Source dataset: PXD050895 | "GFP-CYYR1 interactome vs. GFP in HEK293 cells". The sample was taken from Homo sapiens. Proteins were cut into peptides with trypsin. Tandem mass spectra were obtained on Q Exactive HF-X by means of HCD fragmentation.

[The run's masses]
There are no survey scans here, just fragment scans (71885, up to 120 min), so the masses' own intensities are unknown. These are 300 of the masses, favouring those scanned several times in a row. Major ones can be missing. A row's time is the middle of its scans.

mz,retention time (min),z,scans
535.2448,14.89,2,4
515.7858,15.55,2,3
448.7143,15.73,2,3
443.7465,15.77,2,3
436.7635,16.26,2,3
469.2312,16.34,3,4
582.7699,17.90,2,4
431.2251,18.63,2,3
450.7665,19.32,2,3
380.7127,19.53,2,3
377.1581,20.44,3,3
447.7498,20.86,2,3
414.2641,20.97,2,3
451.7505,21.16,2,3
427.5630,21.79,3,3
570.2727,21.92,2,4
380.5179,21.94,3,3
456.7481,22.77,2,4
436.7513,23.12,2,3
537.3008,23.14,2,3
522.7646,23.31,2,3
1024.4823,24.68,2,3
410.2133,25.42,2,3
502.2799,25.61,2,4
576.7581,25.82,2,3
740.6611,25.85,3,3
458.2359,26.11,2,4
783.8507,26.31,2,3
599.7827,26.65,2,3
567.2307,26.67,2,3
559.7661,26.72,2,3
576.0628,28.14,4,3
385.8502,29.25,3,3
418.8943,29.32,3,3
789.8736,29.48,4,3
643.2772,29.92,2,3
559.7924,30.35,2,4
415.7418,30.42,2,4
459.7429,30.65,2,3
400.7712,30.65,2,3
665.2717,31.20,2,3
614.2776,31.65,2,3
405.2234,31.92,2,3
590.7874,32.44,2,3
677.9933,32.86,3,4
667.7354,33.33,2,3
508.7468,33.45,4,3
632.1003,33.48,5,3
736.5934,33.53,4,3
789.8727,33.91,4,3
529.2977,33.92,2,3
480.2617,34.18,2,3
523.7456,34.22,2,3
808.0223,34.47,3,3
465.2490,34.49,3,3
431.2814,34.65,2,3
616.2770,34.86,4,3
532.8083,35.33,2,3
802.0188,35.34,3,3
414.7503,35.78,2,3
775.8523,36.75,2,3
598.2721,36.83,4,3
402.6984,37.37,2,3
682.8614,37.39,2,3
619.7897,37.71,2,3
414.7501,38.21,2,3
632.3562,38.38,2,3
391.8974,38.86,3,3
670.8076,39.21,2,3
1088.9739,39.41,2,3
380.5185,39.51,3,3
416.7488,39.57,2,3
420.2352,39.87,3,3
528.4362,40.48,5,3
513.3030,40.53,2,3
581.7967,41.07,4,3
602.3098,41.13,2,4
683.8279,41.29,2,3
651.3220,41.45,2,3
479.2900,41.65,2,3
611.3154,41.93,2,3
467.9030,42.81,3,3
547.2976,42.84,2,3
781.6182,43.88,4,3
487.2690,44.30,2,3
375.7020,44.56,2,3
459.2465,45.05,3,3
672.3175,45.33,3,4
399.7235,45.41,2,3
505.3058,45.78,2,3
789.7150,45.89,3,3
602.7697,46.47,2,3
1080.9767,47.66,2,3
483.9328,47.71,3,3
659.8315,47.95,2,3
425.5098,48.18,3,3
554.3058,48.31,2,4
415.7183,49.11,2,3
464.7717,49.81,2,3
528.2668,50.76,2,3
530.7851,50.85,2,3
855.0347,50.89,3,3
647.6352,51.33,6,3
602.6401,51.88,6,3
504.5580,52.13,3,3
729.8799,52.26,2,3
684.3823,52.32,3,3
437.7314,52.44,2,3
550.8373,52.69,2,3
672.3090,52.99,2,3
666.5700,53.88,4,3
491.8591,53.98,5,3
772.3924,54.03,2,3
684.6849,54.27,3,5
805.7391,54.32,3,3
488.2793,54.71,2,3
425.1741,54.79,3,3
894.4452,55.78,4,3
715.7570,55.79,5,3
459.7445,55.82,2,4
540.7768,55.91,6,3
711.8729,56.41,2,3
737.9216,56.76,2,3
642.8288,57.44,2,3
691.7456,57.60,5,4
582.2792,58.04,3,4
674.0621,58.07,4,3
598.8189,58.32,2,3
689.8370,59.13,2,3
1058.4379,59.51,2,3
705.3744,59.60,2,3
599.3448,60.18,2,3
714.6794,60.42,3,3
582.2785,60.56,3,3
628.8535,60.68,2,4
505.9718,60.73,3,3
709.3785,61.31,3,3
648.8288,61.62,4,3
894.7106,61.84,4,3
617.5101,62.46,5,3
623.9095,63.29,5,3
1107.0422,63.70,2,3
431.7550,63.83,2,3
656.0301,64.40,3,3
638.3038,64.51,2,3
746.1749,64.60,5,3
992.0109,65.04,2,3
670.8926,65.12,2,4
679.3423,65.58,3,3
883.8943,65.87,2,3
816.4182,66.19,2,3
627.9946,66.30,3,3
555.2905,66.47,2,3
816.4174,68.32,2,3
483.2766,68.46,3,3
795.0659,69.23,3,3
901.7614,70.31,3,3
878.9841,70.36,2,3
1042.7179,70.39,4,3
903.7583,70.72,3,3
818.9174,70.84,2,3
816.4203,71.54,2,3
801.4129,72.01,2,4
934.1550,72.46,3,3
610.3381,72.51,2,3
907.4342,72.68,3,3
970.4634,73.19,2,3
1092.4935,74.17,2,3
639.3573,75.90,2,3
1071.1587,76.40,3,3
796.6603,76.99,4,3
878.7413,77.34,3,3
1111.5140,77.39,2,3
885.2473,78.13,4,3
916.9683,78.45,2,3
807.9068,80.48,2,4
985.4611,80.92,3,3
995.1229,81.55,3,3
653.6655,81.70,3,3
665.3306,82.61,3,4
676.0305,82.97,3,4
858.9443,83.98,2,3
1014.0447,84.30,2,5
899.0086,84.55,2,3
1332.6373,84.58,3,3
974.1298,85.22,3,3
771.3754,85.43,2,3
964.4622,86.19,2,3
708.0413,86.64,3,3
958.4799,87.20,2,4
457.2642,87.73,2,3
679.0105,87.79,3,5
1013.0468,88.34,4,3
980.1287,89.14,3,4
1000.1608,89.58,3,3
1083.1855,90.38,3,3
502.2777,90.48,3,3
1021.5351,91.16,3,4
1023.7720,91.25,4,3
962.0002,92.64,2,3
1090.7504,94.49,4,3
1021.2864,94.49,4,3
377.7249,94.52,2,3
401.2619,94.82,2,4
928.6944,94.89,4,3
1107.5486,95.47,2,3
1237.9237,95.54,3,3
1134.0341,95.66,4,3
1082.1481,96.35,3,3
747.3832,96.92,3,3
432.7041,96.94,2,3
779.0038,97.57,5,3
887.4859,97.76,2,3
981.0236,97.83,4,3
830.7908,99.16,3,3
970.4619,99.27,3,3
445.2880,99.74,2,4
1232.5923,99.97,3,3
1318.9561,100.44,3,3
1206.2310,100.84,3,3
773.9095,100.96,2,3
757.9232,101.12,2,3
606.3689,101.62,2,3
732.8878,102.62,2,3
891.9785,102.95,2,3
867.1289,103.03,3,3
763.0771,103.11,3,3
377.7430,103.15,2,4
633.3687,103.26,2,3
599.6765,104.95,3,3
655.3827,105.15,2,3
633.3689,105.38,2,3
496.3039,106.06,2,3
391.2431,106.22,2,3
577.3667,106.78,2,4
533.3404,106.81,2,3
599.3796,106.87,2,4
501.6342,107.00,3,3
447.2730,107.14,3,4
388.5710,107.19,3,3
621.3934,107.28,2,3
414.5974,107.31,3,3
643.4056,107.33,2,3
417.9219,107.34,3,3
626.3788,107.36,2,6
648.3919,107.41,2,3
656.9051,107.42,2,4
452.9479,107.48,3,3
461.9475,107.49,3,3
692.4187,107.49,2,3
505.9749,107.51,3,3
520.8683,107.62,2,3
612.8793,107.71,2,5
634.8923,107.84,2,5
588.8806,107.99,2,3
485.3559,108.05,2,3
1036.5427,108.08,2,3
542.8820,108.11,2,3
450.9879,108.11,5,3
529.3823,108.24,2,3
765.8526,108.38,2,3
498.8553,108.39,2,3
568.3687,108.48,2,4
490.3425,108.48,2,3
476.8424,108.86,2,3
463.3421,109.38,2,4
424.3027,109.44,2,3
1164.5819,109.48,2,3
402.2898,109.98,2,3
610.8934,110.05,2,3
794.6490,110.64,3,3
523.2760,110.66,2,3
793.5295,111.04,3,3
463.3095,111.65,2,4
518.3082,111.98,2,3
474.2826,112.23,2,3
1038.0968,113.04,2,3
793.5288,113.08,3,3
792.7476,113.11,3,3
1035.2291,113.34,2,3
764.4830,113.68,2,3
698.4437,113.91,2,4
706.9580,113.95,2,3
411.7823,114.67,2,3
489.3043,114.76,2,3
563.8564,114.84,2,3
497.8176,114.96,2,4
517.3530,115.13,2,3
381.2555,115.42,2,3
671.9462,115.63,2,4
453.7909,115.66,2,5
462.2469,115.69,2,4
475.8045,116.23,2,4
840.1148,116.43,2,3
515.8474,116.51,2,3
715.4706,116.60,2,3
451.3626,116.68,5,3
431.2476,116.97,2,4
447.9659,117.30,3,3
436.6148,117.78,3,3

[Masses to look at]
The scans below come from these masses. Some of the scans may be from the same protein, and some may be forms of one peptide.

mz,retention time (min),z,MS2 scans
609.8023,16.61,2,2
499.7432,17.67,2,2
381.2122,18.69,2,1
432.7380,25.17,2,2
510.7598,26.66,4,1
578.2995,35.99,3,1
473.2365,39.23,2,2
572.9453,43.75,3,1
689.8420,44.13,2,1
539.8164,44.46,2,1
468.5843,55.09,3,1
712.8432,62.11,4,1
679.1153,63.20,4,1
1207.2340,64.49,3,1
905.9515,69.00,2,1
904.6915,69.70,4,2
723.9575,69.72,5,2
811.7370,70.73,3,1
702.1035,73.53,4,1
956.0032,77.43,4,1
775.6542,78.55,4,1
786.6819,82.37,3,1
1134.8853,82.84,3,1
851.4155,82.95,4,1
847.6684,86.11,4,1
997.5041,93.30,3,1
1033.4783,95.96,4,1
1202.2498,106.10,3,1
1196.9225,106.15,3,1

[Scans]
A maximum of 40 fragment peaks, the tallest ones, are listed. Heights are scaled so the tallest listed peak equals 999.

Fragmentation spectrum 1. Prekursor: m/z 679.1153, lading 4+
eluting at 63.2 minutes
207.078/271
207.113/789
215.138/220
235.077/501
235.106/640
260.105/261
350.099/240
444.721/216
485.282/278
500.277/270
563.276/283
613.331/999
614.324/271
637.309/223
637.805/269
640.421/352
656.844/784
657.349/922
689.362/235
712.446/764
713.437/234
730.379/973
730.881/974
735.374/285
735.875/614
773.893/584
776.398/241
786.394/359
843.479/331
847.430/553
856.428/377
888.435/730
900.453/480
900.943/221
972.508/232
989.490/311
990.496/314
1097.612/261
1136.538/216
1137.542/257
Suggested sequence: KPKPNPNLLFSDVYQEMPAQLRK
Match confidence: 0.60
Annotation:
* 712.446 = y6
* 730.379 = y12-18^2
* 730.881 = y12-18^2 isotope
* 773.893 = y13-18^2
* 843.479 = y7
* 847.430 = y14-18^2
* 856.428 = y14^2

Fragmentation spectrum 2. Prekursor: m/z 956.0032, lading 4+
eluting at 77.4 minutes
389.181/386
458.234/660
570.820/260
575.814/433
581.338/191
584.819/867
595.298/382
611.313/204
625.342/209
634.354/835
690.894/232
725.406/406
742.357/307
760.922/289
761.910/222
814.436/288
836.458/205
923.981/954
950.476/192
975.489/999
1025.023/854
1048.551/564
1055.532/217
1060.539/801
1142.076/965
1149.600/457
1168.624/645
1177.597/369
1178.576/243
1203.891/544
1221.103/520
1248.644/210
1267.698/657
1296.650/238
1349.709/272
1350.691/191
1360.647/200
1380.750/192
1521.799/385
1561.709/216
Suggested sequence: VGTETVRAPGSLVISAYAVCPDITATVTPDLKHPEGR
Match confidence: 0.99
Annotation:
* 458.234 = y4
* 575.814 = b12-18^2
* 584.819 = b12^2
* 595.298 = y5
* 625.342 = b13-18^2
* 634.354 = b13^2
* 690.894 = b14^2
* 760.922 = b16-18^2
* 814.436 = b8
* 923.981 = y17^2
* 975.489 = y18^2
* 1025.023 = y19^2
* 1048.551 = y9
* 1055.532 = b11
* 1060.539 = y20^2
* 1142.076 = y21^2
* 1149.600 = y10
* 1168.624 = b12
* 1177.597 = y22^2
* 1221.103 = y23^2
* 1267.698 = b13
* 1349.709 = y12
* 1521.799 = y14

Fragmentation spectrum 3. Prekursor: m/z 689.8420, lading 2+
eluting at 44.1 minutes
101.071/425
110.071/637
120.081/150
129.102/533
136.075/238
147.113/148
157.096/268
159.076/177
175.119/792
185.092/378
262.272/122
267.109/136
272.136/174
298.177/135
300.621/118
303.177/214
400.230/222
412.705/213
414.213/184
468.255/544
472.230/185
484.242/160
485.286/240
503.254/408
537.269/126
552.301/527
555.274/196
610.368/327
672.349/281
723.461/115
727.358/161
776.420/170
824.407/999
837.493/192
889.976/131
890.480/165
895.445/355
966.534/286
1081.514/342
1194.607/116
Suggested sequence: SPLGEAPPGTPPCR
Match confidence: 0.99
Annotation:
* 157.096 = a2
* 175.119 = y1
* 185.092 = b2
* 298.177 = b3
* 412.705 = y8^2
* 472.230 = y4
* 484.242 = b5
* 537.269 = b6-18
* 555.274 = b6
* 727.358 = y7
* 824.407 = y8
* 895.445 = y9
* 1081.514 = y11
* 1194.607 = y12
Probable co-eluting peptide: YLHENLPIPQR/2 at m/z 690.38, with y2 303.177, y3 400.230, b3 414.213, y5 610.368, y7 837.493, y8 966.534

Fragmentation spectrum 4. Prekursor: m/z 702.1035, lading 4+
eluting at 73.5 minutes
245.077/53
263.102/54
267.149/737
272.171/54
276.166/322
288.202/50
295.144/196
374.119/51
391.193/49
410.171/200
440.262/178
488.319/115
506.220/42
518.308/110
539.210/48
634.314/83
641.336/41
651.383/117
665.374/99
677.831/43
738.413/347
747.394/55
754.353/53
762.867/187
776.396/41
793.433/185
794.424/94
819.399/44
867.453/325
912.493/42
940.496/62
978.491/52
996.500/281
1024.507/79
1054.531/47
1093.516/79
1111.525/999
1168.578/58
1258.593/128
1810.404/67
Suggested sequence: RLFTFQFNNLGNTDINYIKDDTR
Match confidence: 0.99
Annotation:
* 276.166 = y2
* 391.193 = y3
* 506.220 = y4
* 518.308 = b4
* 634.314 = y5
* 641.336 = b10^2
* 665.374 = b5
* 747.394 = y6
* 754.353 = y13-17^2
* 762.867 = y13^2
* 776.396 = b6-17
* 793.433 = b6
* 819.399 = y14^2
* 940.496 = b7
* 1024.507 = y8
* 1054.531 = b8
* 1168.578 = b9

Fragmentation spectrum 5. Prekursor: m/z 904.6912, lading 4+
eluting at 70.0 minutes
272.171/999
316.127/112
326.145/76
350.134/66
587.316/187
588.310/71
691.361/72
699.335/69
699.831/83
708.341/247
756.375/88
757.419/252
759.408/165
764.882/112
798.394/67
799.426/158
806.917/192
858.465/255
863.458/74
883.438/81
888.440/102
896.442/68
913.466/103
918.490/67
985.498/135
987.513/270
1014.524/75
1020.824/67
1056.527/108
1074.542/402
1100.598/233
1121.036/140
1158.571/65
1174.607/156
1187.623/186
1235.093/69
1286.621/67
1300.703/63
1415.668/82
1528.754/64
Suggested sequence: EWIKPIM[+15.9949]FSGGIGSMEADHISKEAPEPGMEVVK
Match confidence: 0.55
Lower-ranked matches: EWIKPIMFSGGIGSM[+15.9949]EADHISKEAPEPGMEVVK (prob. 0.05)
The fragments leave the site open.
Annotation for the leading candidate:
* 316.127 = b2
* 587.316 = y5-18
* 588.310 = y5-17
* 708.341 = b13-17^2
* 759.408 = y7
* 883.438 = y16^2
* 888.440 = y8
* 985.498 = y9
* 1056.527 = y10
* 1121.036 = y21^2
* 1415.668 = b13-17

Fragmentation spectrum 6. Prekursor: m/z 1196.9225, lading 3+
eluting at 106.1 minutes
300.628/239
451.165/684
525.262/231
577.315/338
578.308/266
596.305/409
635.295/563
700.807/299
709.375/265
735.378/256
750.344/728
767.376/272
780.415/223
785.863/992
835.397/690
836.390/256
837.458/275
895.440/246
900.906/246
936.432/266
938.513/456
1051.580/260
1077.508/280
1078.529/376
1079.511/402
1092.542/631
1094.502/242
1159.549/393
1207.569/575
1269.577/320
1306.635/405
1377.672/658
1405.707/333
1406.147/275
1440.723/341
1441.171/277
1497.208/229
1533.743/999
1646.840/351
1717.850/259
Suggested sequence: LPGEGAALADACEAMVAVMAALGVAVDGGKDSLSMAAR
Match confidence: 0.90
Annotation:
* 525.262 = b6
* 596.305 = b7
* 709.375 = b8
* 735.378 = y7
* 767.376 = y16^2
* 780.415 = b9
* 895.440 = b10
* 1092.542 = y11
* 1207.569 = y12
* 1269.577 = b14
* 1306.635 = y13
* 1377.672 = y14
* 1497.208 = y31^2
* 1533.743 = y16
* 1646.840 = y17
* 1717.850 = y18

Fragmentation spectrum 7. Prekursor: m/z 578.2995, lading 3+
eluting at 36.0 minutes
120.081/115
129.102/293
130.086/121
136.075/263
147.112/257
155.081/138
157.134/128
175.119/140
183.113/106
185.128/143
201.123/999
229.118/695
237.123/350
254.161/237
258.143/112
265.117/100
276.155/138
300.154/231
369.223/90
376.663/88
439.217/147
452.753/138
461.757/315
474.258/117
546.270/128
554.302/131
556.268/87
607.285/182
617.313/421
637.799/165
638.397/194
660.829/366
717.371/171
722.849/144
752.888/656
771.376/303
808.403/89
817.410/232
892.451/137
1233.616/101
Suggested sequence: VEALSPGDRQQIYEK
Match confidence: 0.99
Annotation:
* 129.102 = y1-18
* 130.086 = y1-17
* 136.075 = Y immonium
* 147.112 = y1
* 155.081 = internal-PG
* 157.134 = internal-AL-28
* 185.128 = internal-AL
* 201.123 = a2
* 229.118 = b2
* 258.143 = y2-18
* 276.155 = y2
* 300.154 = b3
* 439.217 = y3
* 617.313 = y10^2
* 660.829 = y11^2
* 717.371 = y12^2
* 752.888 = y13^2
* 808.403 = y14-18^2
* 817.410 = y14^2
* 1233.616 = y10

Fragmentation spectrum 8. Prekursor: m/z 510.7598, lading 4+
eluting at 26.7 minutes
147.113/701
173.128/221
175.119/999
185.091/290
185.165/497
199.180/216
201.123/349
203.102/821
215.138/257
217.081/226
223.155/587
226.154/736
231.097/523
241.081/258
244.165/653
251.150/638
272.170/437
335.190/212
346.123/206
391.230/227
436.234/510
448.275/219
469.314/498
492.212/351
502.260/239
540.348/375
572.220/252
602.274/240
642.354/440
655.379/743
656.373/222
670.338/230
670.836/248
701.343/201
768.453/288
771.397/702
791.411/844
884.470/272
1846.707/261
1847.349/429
Suggested sequence: VTKNEEPSEEEIDAPKPK
Match confidence: 0.90
Annotation:
* 147.113 = y1
* 173.128 = a2
* 201.123 = b2
* 226.154 = y2-18
* 244.165 = y2
* 469.314 = y4
* 540.348 = y5
* 572.220 = internal-PSEEE
* 655.379 = y6
* 670.338 = y12^2
* 670.836 = y12^2 isotope
* 701.343 = b6
* 768.453 = y7
Probable co-eluting peptide: TEDEVLTSK/2 at m/z 511.26, with b2 231.097, y3 335.190, b3 346.123, y4 448.275, y7 791.411

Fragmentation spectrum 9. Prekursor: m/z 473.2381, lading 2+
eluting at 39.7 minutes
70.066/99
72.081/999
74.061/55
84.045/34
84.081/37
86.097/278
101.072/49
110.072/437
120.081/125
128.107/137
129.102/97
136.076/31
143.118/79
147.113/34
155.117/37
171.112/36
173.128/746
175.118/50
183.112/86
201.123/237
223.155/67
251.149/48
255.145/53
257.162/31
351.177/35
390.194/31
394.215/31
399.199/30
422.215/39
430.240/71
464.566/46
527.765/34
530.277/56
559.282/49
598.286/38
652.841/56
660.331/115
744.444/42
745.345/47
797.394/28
Suggested sequence: SLFGSGYSK
Match confidence: 0.90
Annotation:
* 84.081 = K-17 immonium
* 86.097 = L/I immonium
* 120.081 = F immonium
* 129.102 = y1-18
* 136.076 = Y immonium
* 147.113 = y1
* 173.128 = a2
* 183.112 = b2-18
* 201.123 = b2
* 598.286 = y6
* 745.345 = y7
Probable co-eluting peptide: VTVAGGVHISGLHTESAPR/4 at m/z 472.76, with y1 175.118, y4 430.240, y5 559.282, y6 660.331, y7 797.394

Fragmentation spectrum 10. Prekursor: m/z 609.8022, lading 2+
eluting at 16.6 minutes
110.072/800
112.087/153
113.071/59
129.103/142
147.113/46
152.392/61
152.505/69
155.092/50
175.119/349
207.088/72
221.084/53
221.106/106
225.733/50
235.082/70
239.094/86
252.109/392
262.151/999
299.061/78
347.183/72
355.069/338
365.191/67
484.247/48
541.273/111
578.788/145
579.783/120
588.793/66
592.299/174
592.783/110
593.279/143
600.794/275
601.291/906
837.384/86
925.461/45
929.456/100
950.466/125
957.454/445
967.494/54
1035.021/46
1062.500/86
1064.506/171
Suggested sequence: HNLSGRYESR
Match confidence: 0.99
Annotation:
* 110.072 = H immonium
* 112.087 = R-17 immonium
* 175.119 = y1
* 235.082 = b2-17
* 252.109 = b2
* 262.151 = y2
* 347.183 = b3-18
* 365.191 = b3
* 484.247 = y8^2
* 541.273 = y9^2
* 600.794 = precursor-18^2
* 601.291 = precursor-17^2
* 837.384 = y7-17
* 929.456 = a8
* 950.466 = y8-17
* 957.454 = b8
* 967.494 = y8
* 1064.506 = y9-17

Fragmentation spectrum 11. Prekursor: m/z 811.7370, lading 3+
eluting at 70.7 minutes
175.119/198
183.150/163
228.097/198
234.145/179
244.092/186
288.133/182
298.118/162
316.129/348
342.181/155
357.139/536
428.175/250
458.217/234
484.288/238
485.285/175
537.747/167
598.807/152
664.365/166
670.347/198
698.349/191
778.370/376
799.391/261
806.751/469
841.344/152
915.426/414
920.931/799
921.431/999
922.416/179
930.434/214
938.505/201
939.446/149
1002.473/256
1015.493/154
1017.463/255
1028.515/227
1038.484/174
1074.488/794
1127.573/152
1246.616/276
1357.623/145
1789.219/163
Suggested sequence: EWIKPIMFSGGIGSMEADHISK
Match confidence: 0.90
Annotation:
* 234.145 = y2
* 288.133 = a2
* 298.118 = b2-18
* 316.129 = b2
* 342.181 = internal-PIM
* 484.288 = y4
* 537.747 = y10^2
* 670.347 = y6
* 799.391 = y7
* 930.434 = y8
* 1017.463 = y9
* 1028.515 = b8-17
* 1074.488 = y10
* 1246.616 = b11

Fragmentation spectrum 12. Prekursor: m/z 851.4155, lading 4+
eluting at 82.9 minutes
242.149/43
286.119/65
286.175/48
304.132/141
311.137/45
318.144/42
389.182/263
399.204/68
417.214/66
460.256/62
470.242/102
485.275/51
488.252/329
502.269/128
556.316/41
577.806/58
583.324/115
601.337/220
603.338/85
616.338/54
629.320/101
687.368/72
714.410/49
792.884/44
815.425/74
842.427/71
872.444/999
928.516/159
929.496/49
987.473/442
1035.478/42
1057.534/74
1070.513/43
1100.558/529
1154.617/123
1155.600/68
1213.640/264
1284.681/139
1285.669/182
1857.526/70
Suggested sequence: GM[+15.9949]EGAVLPVWSAHGEGYVAFSSPELQAQIEAR
Match confidence: 0.60
Annotation:
* 577.806 = y10^2
* 616.338 = y5
* 687.368 = y6
* 815.425 = y7
* 928.516 = y8
* 1154.617 = y10

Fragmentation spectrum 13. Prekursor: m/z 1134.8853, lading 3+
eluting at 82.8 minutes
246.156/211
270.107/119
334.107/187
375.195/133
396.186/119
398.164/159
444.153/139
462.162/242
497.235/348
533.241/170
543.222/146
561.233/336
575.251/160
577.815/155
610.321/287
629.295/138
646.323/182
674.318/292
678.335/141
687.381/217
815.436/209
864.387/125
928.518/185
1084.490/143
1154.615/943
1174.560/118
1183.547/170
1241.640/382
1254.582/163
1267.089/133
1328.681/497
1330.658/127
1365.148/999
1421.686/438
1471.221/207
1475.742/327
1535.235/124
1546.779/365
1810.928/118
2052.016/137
Suggested sequence: GM[+15.9949]EGAVLPVWSAHGEGYVAFSSPELQAQIEAR
Match confidence: 0.99
Annotation:
* 246.156 = y2
* 270.107 = b3-64
* 334.107 = b3
* 375.195 = y3
* 398.164 = b5-64
* 444.153 = b5-18
* 462.162 = b5
* 497.235 = b6-64
* 533.241 = a6
* 543.222 = b6-18
* 561.233 = b6
* 577.815 = y10^2
* 610.321 = b7-64
* 646.323 = a7
* 674.318 = b7
* 678.335 = internal-PVWSAH
* 687.381 = y6
* 815.436 = y7
* 928.518 = y8
* 1154.615 = y10
* 1241.640 = y11
* 1267.089 = y23^2
* 1328.681 = y12
* 1365.148 = y25^2
* 1421.686 = y26^2
* 1471.221 = y27^2
* 1475.742 = y13
* 1546.779 = y14
* 2052.016 = y19

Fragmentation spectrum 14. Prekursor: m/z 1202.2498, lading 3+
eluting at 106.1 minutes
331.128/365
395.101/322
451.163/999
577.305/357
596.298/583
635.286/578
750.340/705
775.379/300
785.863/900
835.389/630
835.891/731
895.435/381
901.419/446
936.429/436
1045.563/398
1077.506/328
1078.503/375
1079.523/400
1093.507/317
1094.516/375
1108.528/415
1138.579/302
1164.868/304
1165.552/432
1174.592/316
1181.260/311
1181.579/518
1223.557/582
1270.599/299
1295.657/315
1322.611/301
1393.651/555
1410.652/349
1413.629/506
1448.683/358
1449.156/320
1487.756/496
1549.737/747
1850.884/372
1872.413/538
Relative to scan 6, the neutral mass is about 15.98 Da heavier. Recurring here: scan 6's b7 and b10. Moved by the same mass: scan 6's y11 to 1108.528, y12 to 1223.557, y13 to 1322.611, y14 to 1393.651, y16 to 1549.737.
Suggested sequence: LPGEGAALADACEAMVAVMAALGVAVDGGKDSLSM[+15.9949]AAR
Match confidence: 0.60
Annotation:
* 596.298 = b7
* 775.379 = y16^2
* 895.435 = b10
* 1108.528 = y11
* 1223.557 = y12
* 1322.611 = y13
* 1393.651 = y14
* 1448.683 = y30^2
* 1549.737 = y16

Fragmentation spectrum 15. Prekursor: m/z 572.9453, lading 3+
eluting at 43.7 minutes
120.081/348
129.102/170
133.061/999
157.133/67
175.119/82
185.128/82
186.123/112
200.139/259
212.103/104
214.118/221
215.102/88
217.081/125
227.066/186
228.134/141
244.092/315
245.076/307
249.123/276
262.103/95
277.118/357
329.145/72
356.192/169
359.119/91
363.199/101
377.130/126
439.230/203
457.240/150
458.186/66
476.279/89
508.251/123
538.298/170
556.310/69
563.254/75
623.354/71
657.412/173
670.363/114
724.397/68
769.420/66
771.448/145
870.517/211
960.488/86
Suggested sequence: RYQDVDSETFISTR
Match confidence: 0.90
Annotation:
* 120.081 = F immonium
* 175.119 = y1
* 363.199 = y3
* 476.279 = y4
* 563.254 = b4
* 623.354 = y5
* 724.397 = y6

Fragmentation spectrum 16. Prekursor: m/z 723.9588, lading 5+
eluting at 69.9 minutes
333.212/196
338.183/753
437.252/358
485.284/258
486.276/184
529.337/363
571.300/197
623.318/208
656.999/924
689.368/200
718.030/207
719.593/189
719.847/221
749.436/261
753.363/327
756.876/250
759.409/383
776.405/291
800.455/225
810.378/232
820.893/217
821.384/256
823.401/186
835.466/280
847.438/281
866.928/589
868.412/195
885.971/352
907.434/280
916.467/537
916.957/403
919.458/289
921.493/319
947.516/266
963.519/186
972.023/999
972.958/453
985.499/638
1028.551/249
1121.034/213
Suggested sequence: EWIKPIM[+15.9949]FSGGIGSMEADHISKEAPEPGMEVVK
Match confidence: 0.55
Annotation:
* 749.436 = b6-18
* 759.409 = y7
* 823.401 = y24^3
* 916.957 = b17-18^2
* 985.499 = y9
* 1121.034 = y21^2

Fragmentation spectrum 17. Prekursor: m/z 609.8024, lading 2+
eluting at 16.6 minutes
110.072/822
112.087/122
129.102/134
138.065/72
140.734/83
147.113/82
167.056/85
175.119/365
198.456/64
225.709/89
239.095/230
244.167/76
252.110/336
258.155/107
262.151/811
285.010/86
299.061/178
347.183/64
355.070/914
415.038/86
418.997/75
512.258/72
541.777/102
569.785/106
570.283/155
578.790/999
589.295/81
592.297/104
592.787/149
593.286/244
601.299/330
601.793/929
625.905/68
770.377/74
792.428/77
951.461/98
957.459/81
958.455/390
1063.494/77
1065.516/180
Same precursor as scan 10 and at about the same time. Recurring here: scan 10's b2, b8, y1 and y2.
Suggested sequence: HNLSGRYESR
Match confidence: 0.90
Annotation:
* 110.072 = H immonium
* 112.087 = R-17 immonium
* 175.119 = y1
* 252.110 = b2
* 262.151 = y2
* 347.183 = b3-18
* 601.299 = precursor-17^2
* 957.459 = b8

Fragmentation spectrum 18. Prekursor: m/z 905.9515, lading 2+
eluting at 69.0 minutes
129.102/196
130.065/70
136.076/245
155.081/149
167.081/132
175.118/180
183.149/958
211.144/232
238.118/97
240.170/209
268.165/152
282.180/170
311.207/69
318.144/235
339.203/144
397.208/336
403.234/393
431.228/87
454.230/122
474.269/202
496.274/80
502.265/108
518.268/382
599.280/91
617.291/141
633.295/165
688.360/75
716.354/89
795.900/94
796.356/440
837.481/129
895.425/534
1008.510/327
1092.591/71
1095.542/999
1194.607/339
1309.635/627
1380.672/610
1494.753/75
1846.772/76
Suggested sequence: YGPIADVSIVYDQQSR
Match confidence: 0.99
Annotation:
* 136.076 = Y immonium
* 155.081 = internal-GP
* 175.118 = y1
* 183.149 = internal-PI-28
* 211.144 = internal-PI
* 268.165 = internal-GPI
* 282.180 = internal-PIA
* 318.144 = b3
* 339.203 = internal-GPIA
* 397.208 = internal-PIAD
* 403.234 = a4
* 431.228 = b4
* 474.269 = a5
* 496.274 = internal-PIADV
* 502.265 = b5
* 518.268 = y4
* 599.280 = b6-18
* 617.291 = b6
* 633.295 = y5
* 688.360 = a7
* 716.354 = b7
* 795.900 = y14^2
* 796.356 = y6
* 895.425 = y7
* 1008.510 = y8
* 1095.542 = y9
* 1194.607 = y10
* 1309.635 = y11
* 1380.672 = y12

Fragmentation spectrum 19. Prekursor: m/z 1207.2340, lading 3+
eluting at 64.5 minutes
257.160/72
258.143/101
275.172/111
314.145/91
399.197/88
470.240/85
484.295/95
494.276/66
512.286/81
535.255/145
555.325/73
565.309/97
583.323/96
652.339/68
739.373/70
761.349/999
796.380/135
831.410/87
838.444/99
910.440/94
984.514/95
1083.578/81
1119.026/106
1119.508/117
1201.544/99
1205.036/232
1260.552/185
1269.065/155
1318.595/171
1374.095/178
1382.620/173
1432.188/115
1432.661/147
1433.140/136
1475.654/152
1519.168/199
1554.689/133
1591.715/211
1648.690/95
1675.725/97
Suggested sequence: IGVGGGAASSVQVQGDNTSDLDFGAVQRGDPEMEQK
Match confidence: 0.90
Annotation:
* 257.160 = y2-18
* 258.143 = y2-17
* 275.172 = y2
* 494.276 = b7-18
* 512.286 = b7
* 535.255 = y4
* 555.325 = a8
* 565.309 = b8-18
* 583.323 = b8
* 652.339 = b9-18
* 739.373 = b10-18
* 761.349 = y6
* 796.380 = y14^2
* 838.444 = b11-18
* 910.440 = y16^2
* 984.514 = b12
* 1083.578 = b13
* 1119.026 = y20^2
* 1201.544 = precursor-17^3
* 1205.036 = y22^2
* 1260.552 = y23-17^2
* 1269.065 = y23^2
* 1318.595 = y24^2
* 1374.095 = y25-17^2
* 1382.620 = y25^2
* 1432.188 = y26^2
* 1475.654 = y27^2
* 1519.168 = y28^2
* 1554.689 = y29^2

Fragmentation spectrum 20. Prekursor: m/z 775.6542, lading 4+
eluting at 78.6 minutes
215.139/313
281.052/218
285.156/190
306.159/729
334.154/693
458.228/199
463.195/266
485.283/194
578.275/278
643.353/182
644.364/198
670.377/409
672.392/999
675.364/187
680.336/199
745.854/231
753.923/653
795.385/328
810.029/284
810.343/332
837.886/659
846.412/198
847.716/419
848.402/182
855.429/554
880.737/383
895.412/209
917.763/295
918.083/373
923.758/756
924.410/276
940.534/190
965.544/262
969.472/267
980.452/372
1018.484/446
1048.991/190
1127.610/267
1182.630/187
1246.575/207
Suggested sequence: TIIKWQDLEVGQVVMLNYNPDNPKER
Match confidence: 0.90
Annotation:
* 215.139 = b2
* 643.353 = y5
* 680.336 = y11^2
* 745.854 = y12^2
* 795.385 = y13^2
* 855.429 = y7
* 969.472 = y8
* 1127.610 = b9
* 1246.575 = y10

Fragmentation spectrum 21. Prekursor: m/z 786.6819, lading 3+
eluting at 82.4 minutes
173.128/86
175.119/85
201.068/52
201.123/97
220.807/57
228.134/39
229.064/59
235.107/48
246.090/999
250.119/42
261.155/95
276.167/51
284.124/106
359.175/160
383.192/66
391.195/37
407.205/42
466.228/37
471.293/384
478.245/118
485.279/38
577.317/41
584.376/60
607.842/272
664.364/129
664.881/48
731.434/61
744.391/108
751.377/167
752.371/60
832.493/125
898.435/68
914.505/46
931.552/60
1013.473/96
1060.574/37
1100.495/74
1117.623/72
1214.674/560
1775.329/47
Suggested sequence: ISFDNEYFNQSDFSSVAMTR
Match confidence: 0.99
Annotation:
* 173.128 = a2
* 175.119 = y1
* 201.123 = b2
* 276.167 = y2
* 407.205 = y3
* 478.245 = y4
* 577.317 = y5
* 751.377 = y7
* 898.435 = y8
* 1013.473 = y9
* 1100.495 = y10

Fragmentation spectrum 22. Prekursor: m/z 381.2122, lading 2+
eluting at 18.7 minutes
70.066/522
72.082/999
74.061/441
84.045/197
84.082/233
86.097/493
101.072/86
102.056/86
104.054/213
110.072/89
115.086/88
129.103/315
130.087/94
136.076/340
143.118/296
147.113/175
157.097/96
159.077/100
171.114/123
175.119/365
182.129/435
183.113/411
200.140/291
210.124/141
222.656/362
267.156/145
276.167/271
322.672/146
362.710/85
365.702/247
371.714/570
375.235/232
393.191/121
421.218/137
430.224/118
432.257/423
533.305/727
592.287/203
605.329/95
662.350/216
Suggested sequence: VGTETVR
Match confidence: 0.98
Annotation:
* 72.082 = V immonium
* 74.061 = T immonium
* 84.045 = E-18 immonium
* 102.056 = E immonium
* 129.103 = a2
* 157.097 = b2
* 175.119 = y1
* 322.672 = y6-18^2
* 375.235 = y3
* 605.329 = y5
* 662.350 = y6

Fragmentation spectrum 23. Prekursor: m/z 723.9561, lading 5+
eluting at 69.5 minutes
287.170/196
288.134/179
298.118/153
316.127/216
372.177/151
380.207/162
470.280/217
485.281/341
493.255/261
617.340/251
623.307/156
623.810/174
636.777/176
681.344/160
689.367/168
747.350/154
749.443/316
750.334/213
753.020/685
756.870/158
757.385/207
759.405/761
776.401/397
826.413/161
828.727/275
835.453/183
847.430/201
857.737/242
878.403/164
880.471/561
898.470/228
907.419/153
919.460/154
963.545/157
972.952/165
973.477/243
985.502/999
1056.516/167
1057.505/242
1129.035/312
Suggested sequence: EWIKPIMFSGGIGSM[+15.9949]EADHISKEAPEPGMEVVK
Match confidence: 0.90
Annotation:
* 288.134 = a2
* 298.118 = b2-18
* 316.127 = b2
* 380.207 = y7^2
* 470.280 = internal-KPIM
* 493.255 = y9^2
* 623.810 = b11^2
* 749.443 = b6-18
* 753.020 = y21^3
* 757.385 = y14^2
* 759.405 = y7
* 828.727 = y24^3
* 857.737 = y25^3
* 880.471 = b7-18
* 898.470 = b7
* 985.502 = y9
* 1129.035 = y21^2

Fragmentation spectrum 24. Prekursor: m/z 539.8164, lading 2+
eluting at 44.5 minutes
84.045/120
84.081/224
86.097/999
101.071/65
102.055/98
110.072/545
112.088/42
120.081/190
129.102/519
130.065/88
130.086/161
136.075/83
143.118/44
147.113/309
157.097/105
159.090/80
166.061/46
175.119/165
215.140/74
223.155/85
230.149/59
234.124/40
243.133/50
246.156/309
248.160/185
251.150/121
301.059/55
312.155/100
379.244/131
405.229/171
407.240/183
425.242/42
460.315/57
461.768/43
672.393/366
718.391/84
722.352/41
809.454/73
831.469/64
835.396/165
Suggested sequence: IRVDFSITK
Match confidence: 0.65
Annotation:
* 84.081 = K-17 immonium
* 86.097 = L/I immonium
* 112.088 = R-17 immonium
* 120.081 = F immonium
* 129.102 = y1-18
* 130.086 = y1-17
* 147.113 = y1
* 230.149 = y2-18
* 248.160 = y2
* 405.229 = y7^2
* 407.240 = b7-18^2
* 718.391 = b6
* 809.454 = y7
* 831.469 = b7

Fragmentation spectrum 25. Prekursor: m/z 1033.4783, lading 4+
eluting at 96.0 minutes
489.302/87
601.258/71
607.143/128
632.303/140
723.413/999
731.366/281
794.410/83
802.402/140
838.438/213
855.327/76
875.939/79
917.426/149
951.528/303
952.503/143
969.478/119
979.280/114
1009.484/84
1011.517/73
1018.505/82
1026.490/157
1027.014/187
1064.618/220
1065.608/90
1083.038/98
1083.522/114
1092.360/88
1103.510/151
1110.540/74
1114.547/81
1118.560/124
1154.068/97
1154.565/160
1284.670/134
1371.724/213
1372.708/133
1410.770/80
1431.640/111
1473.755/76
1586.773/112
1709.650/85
Suggested sequence: LQQDFVADWCSEGECLAAINSTYNTSGYILDPHTAVAK
Match confidence: 0.90
Annotation:
* 489.302 = y5
* 632.303 = b5
* 723.413 = y7
* 731.366 = b6
* 802.402 = b7
* 838.438 = y8
* 917.426 = b8
* 951.528 = y9
* 969.478 = y18^2
* 1026.490 = y19^2
* 1064.618 = y10
* 1083.038 = y20^2
* 1103.510 = b9
* 1118.560 = y21^2
* 1154.068 = y22^2
* 1154.565 = y22^2 isotope
* 1284.670 = y12
* 1371.724 = y13

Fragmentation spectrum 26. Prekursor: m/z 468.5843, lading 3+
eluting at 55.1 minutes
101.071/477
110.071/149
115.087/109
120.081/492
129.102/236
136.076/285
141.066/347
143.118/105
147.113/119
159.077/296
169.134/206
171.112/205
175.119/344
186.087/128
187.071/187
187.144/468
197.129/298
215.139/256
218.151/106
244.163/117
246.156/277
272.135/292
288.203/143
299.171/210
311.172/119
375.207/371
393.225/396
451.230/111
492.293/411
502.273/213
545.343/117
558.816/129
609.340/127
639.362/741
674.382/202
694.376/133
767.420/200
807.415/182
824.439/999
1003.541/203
Suggested sequence: ADTIDTIEKEIR
Match confidence: 0.99
Annotation:
* 159.077 = a2
* 175.119 = y1
* 187.071 = b2
* 288.203 = y2
* 502.273 = y8^2
* 545.343 = y4
* 558.816 = y9^2
* 609.340 = y10^2
* 674.382 = y5
* 1003.541 = y8
Probable co-eluting peptide: IGQFVFAR/2 at m/z 469.27, with b2 171.112, y2 246.156, b3 299.171, y3 393.225, y4 492.293, y5 639.362, y6 767.420, y7 824.439

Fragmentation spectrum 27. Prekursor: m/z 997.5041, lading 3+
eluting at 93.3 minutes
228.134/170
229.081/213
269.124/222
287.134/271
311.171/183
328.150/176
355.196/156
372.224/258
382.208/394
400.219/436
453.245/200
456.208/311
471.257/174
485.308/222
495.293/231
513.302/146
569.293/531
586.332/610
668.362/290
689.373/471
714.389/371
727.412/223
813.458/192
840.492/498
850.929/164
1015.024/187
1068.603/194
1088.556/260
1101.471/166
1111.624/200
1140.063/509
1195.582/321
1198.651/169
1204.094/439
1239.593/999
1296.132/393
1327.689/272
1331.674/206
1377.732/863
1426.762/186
Suggested sequence: LGGTALAQCFSQLGEHPPDLDLPENLVR
Match confidence: 0.90
Annotation:
* 228.134 = b3
* 287.134 = internal-GGTA
* 311.171 = b4-18
* 372.224 = a5
* 382.208 = b5-18
* 400.219 = b5
* 485.308 = a6
* 495.293 = b6-18
* 513.302 = b6
* 689.373 = y12^2
* 727.412 = y6
* 840.492 = y7
* 850.929 = y15^2
* 1015.024 = y18^2
* 1068.603 = y9
* 1088.556 = y19^2
* 1140.063 = y20^2
* 1195.582 = y21-17^2
* 1204.094 = y21^2
* 1239.593 = y22^2
* 1296.132 = y23^2
* 1331.674 = y24^2
* 1377.732 = y12

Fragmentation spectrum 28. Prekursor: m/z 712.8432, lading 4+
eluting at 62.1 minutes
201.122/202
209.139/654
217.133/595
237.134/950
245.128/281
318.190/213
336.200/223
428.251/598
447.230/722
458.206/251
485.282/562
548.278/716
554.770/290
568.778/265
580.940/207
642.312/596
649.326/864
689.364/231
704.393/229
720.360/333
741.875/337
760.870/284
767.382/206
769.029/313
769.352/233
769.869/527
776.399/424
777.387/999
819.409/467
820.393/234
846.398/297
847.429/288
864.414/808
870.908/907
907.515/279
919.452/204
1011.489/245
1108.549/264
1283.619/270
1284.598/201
Suggested sequence: HVVFTAETHNFPTGVCPFSGATTGTGGR
Match confidence: 0.99
Annotation:
* 209.139 = a2
* 217.133 = internal-FP-28
* 237.134 = b2
* 245.128 = internal-FP
* 318.190 = b3-18
* 336.200 = b3
* 447.230 = y5
* 458.206 = internal-PTGVC
* 548.278 = y6
* 554.770 = y12^2
* 568.778 = b10^2
* 580.940 = b16^3
* 642.312 = b11^2
* 649.326 = y7
* 720.360 = y8
* 760.870 = b14-18^2
* 769.869 = b14^2
* 777.387 = y9
* 819.409 = b15^2
* 820.393 = b24^3
* 846.398 = y10-18
* 864.414 = y10
* 870.908 = b16^2
* 919.452 = b17^2
* 1011.489 = y11
* 1108.549 = y12
* 1283.619 = b11

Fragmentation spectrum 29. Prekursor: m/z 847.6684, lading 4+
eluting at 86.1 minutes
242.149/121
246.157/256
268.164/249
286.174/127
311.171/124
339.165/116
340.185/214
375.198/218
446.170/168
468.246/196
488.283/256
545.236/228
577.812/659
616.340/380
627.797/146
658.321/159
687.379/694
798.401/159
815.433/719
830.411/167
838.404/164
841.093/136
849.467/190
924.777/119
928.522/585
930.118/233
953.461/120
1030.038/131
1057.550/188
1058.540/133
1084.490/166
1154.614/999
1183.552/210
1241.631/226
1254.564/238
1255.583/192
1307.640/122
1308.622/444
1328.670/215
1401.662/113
Suggested sequence: GMEGAVLPVWSAHGEGYVAFSSPELQAQIEAR via the M+1 peak
Match confidence: 0.90
Annotation:
* 242.149 = internal-LQ
* 246.157 = y2
* 340.185 = internal-PEL
* 375.198 = y3
* 446.170 = b5
* 468.246 = internal-PELQ
* 488.283 = y4
* 545.236 = b6
* 577.812 = y10^2
* 616.340 = y5
* 658.321 = b7
* 687.379 = y6
* 798.401 = y7-17
* 815.433 = y7
* 928.522 = y8
* 1057.550 = y9
* 1154.614 = y10
* 1241.631 = y11
* 1307.640 = y24-18^2
* 1328.670 = y12

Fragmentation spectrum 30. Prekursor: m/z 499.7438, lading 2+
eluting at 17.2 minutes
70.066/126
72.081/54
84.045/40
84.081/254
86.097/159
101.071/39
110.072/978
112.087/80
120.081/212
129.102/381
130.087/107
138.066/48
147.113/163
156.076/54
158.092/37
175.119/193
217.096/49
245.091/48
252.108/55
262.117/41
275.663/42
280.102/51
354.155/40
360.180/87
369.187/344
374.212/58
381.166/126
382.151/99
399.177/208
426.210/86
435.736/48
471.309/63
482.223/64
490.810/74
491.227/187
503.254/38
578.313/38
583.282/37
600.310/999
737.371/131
Suggested sequence: FNHPEQAR
Match confidence: 0.99
Annotation:
* 70.066 = P immonium
* 84.045 = E-18 immonium
* 101.071 = Q immonium
* 110.072 = H immonium
* 112.087 = R-17 immonium
* 120.081 = F immonium
* 158.092 = y1-17
* 175.119 = y1
* 245.091 = b2-17
* 252.108 = internal-NH
* 262.117 = b2
* 360.180 = y6-18^2
* 369.187 = y6^2
* 374.212 = y3
* 381.166 = b3-18
* 382.151 = b3-17
* 399.177 = b3
* 426.210 = y7^2
* 491.227 = precursor-17^2
* 503.254 = y4
* 583.282 = y5-17
* 600.310 = y5
* 737.371 = y6

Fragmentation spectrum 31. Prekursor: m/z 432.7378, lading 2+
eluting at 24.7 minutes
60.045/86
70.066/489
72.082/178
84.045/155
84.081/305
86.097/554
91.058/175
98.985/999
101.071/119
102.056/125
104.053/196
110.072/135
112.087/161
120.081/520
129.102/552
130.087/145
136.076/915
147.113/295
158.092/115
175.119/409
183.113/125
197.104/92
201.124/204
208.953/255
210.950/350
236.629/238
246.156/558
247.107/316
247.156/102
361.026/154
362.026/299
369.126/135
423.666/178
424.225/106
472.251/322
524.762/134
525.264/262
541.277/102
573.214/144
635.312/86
Suggested sequence: RLDSAFR
Match confidence: 0.85
Annotation:
* 60.045 = S immonium
* 86.097 = L/I immonium
* 112.087 = R-17 immonium
* 120.081 = F immonium
* 158.092 = y1-17
* 175.119 = y1
* 236.629 = b4^2
* 424.225 = precursor-17^2
* 472.251 = b4

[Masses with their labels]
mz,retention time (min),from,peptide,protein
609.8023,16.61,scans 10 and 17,HNLSGRYESR,PFAS
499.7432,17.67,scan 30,FNHPEQAR,KIF1B (or a close relative)
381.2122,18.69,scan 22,VGTETVR,PFAS
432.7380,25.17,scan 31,RLDSAFR,YTHDF1
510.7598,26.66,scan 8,VTKNEEPSEEEIDAPKPK,DDX21
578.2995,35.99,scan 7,VEALSPGDRQQIYEK,PITRM1
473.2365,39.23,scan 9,SLFGSGYSK,KIF1B
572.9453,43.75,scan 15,RYQDVDSETFISTR,THNSL1
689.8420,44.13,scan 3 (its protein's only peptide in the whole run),SPLGEAPPGTPPCR,ZNF428 (rests on one peptide)
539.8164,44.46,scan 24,IRVDFSITK (uncertain),"TRA2B, if the peptide is right"
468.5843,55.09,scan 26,ADTIDTIEKEIR,USP15
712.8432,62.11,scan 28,HVVFTAETHNFPTGVCPFSGATTGTGGR,PFAS
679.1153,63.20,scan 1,KPKPNPNLLFSDVYQEMPAQLRK (uncertain),"BCKDHA, if the peptide is right"
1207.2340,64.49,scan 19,IGVGGGAASSVQVQGDNTSDLDFGAVQRGDPEMEQK,PFAS
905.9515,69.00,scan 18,YGPIADVSIVYDQQSR,TRA2B
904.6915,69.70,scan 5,EWIKPIM[+15.9949]FSGGIGSMEADHISKEAPEPGMEVVK (uncertain),"PFAS, if the peptide is right"
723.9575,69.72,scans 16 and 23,EWIKPIMFSGGIGSM[+15.9949]EADHISKEAPEPGMEVVK,PFAS
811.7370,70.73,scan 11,EWIKPIMFSGGIGSMEADHISK,PFAS
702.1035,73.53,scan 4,RLFTFQFNNLGNTDINYIKDDTR,USP15
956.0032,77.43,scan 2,VGTETVRAPGSLVISAYAVCPDITATVTPDLKHPEGR,PFAS
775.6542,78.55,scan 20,TIIKWQDLEVGQVVMLNYNPDNPKER,UHRF1
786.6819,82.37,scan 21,ISFDNEYFNQSDFSSVAMTR,KIF1B
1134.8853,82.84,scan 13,GM[+15.9949]EGAVLPVWSAHGEGYVAFSSPELQAQIEAR,PFAS
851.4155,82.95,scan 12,GM[+15.9949]EGAVLPVWSAHGEGYVAFSSPELQAQIEAR (uncertain),"PFAS, if the peptide is right"
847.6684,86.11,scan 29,GMEGAVLPVWSAHGEGYVAFSSPELQAQIEAR via the M+1 peak,PFAS
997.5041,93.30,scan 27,LGGTALAQCFSQLGEHPPDLDLPENLVR,PFAS
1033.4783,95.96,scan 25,LQQDFVADWCSEGECLAAINSTYNTSGYILDPHTAVAK,THNSL1
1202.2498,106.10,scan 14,LPGEGAALADACEAMVAVMAALGVAVDGGKDSLSM[+15.9949]AAR (uncertain),"PFAS, if the peptide is right"
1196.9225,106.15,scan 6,LPGEGAALADACEAMVAVMAALGVAVDGGKDSLSMAAR,PFAS

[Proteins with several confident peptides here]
- Scans 2, 6, 10, 11, 13, 17, 19, 22, 23, 27, 28 and 29: 10 peptides of Phosphoribosylformylglycinamidine synthase (PFAS, O15067). These scans cover residues 303-330, 419-451, 459-494, 774-848, 863-890, 1196-1205 and 1221-1252 of its 1338 residues. Scans 5, 12, 14 and 16 may belong here too.
- Scans 4 and 26: 2 peptides of Ubiquitin carboxyl-terminal hydrolase 15 (USP15, Q9Y4E8). These scans cover residues 155-166 and 710-732 of its 981 residues.
- Scans 9, 21 and 30: 3 peptides of Kinesin-like protein KIF1B (KIF1B, O60333). These scans cover residues 634-641, 1034-1053 and 1423-1431 of its 1816 residues. 1 of the peptides could also come from a close relative.
- Scans 15 and 25: 2 peptides of Threonine synthase-like 1 (THNSL1, Q8IYQ7). These scans cover residues 222-235 and 610-647 of its 743 residues.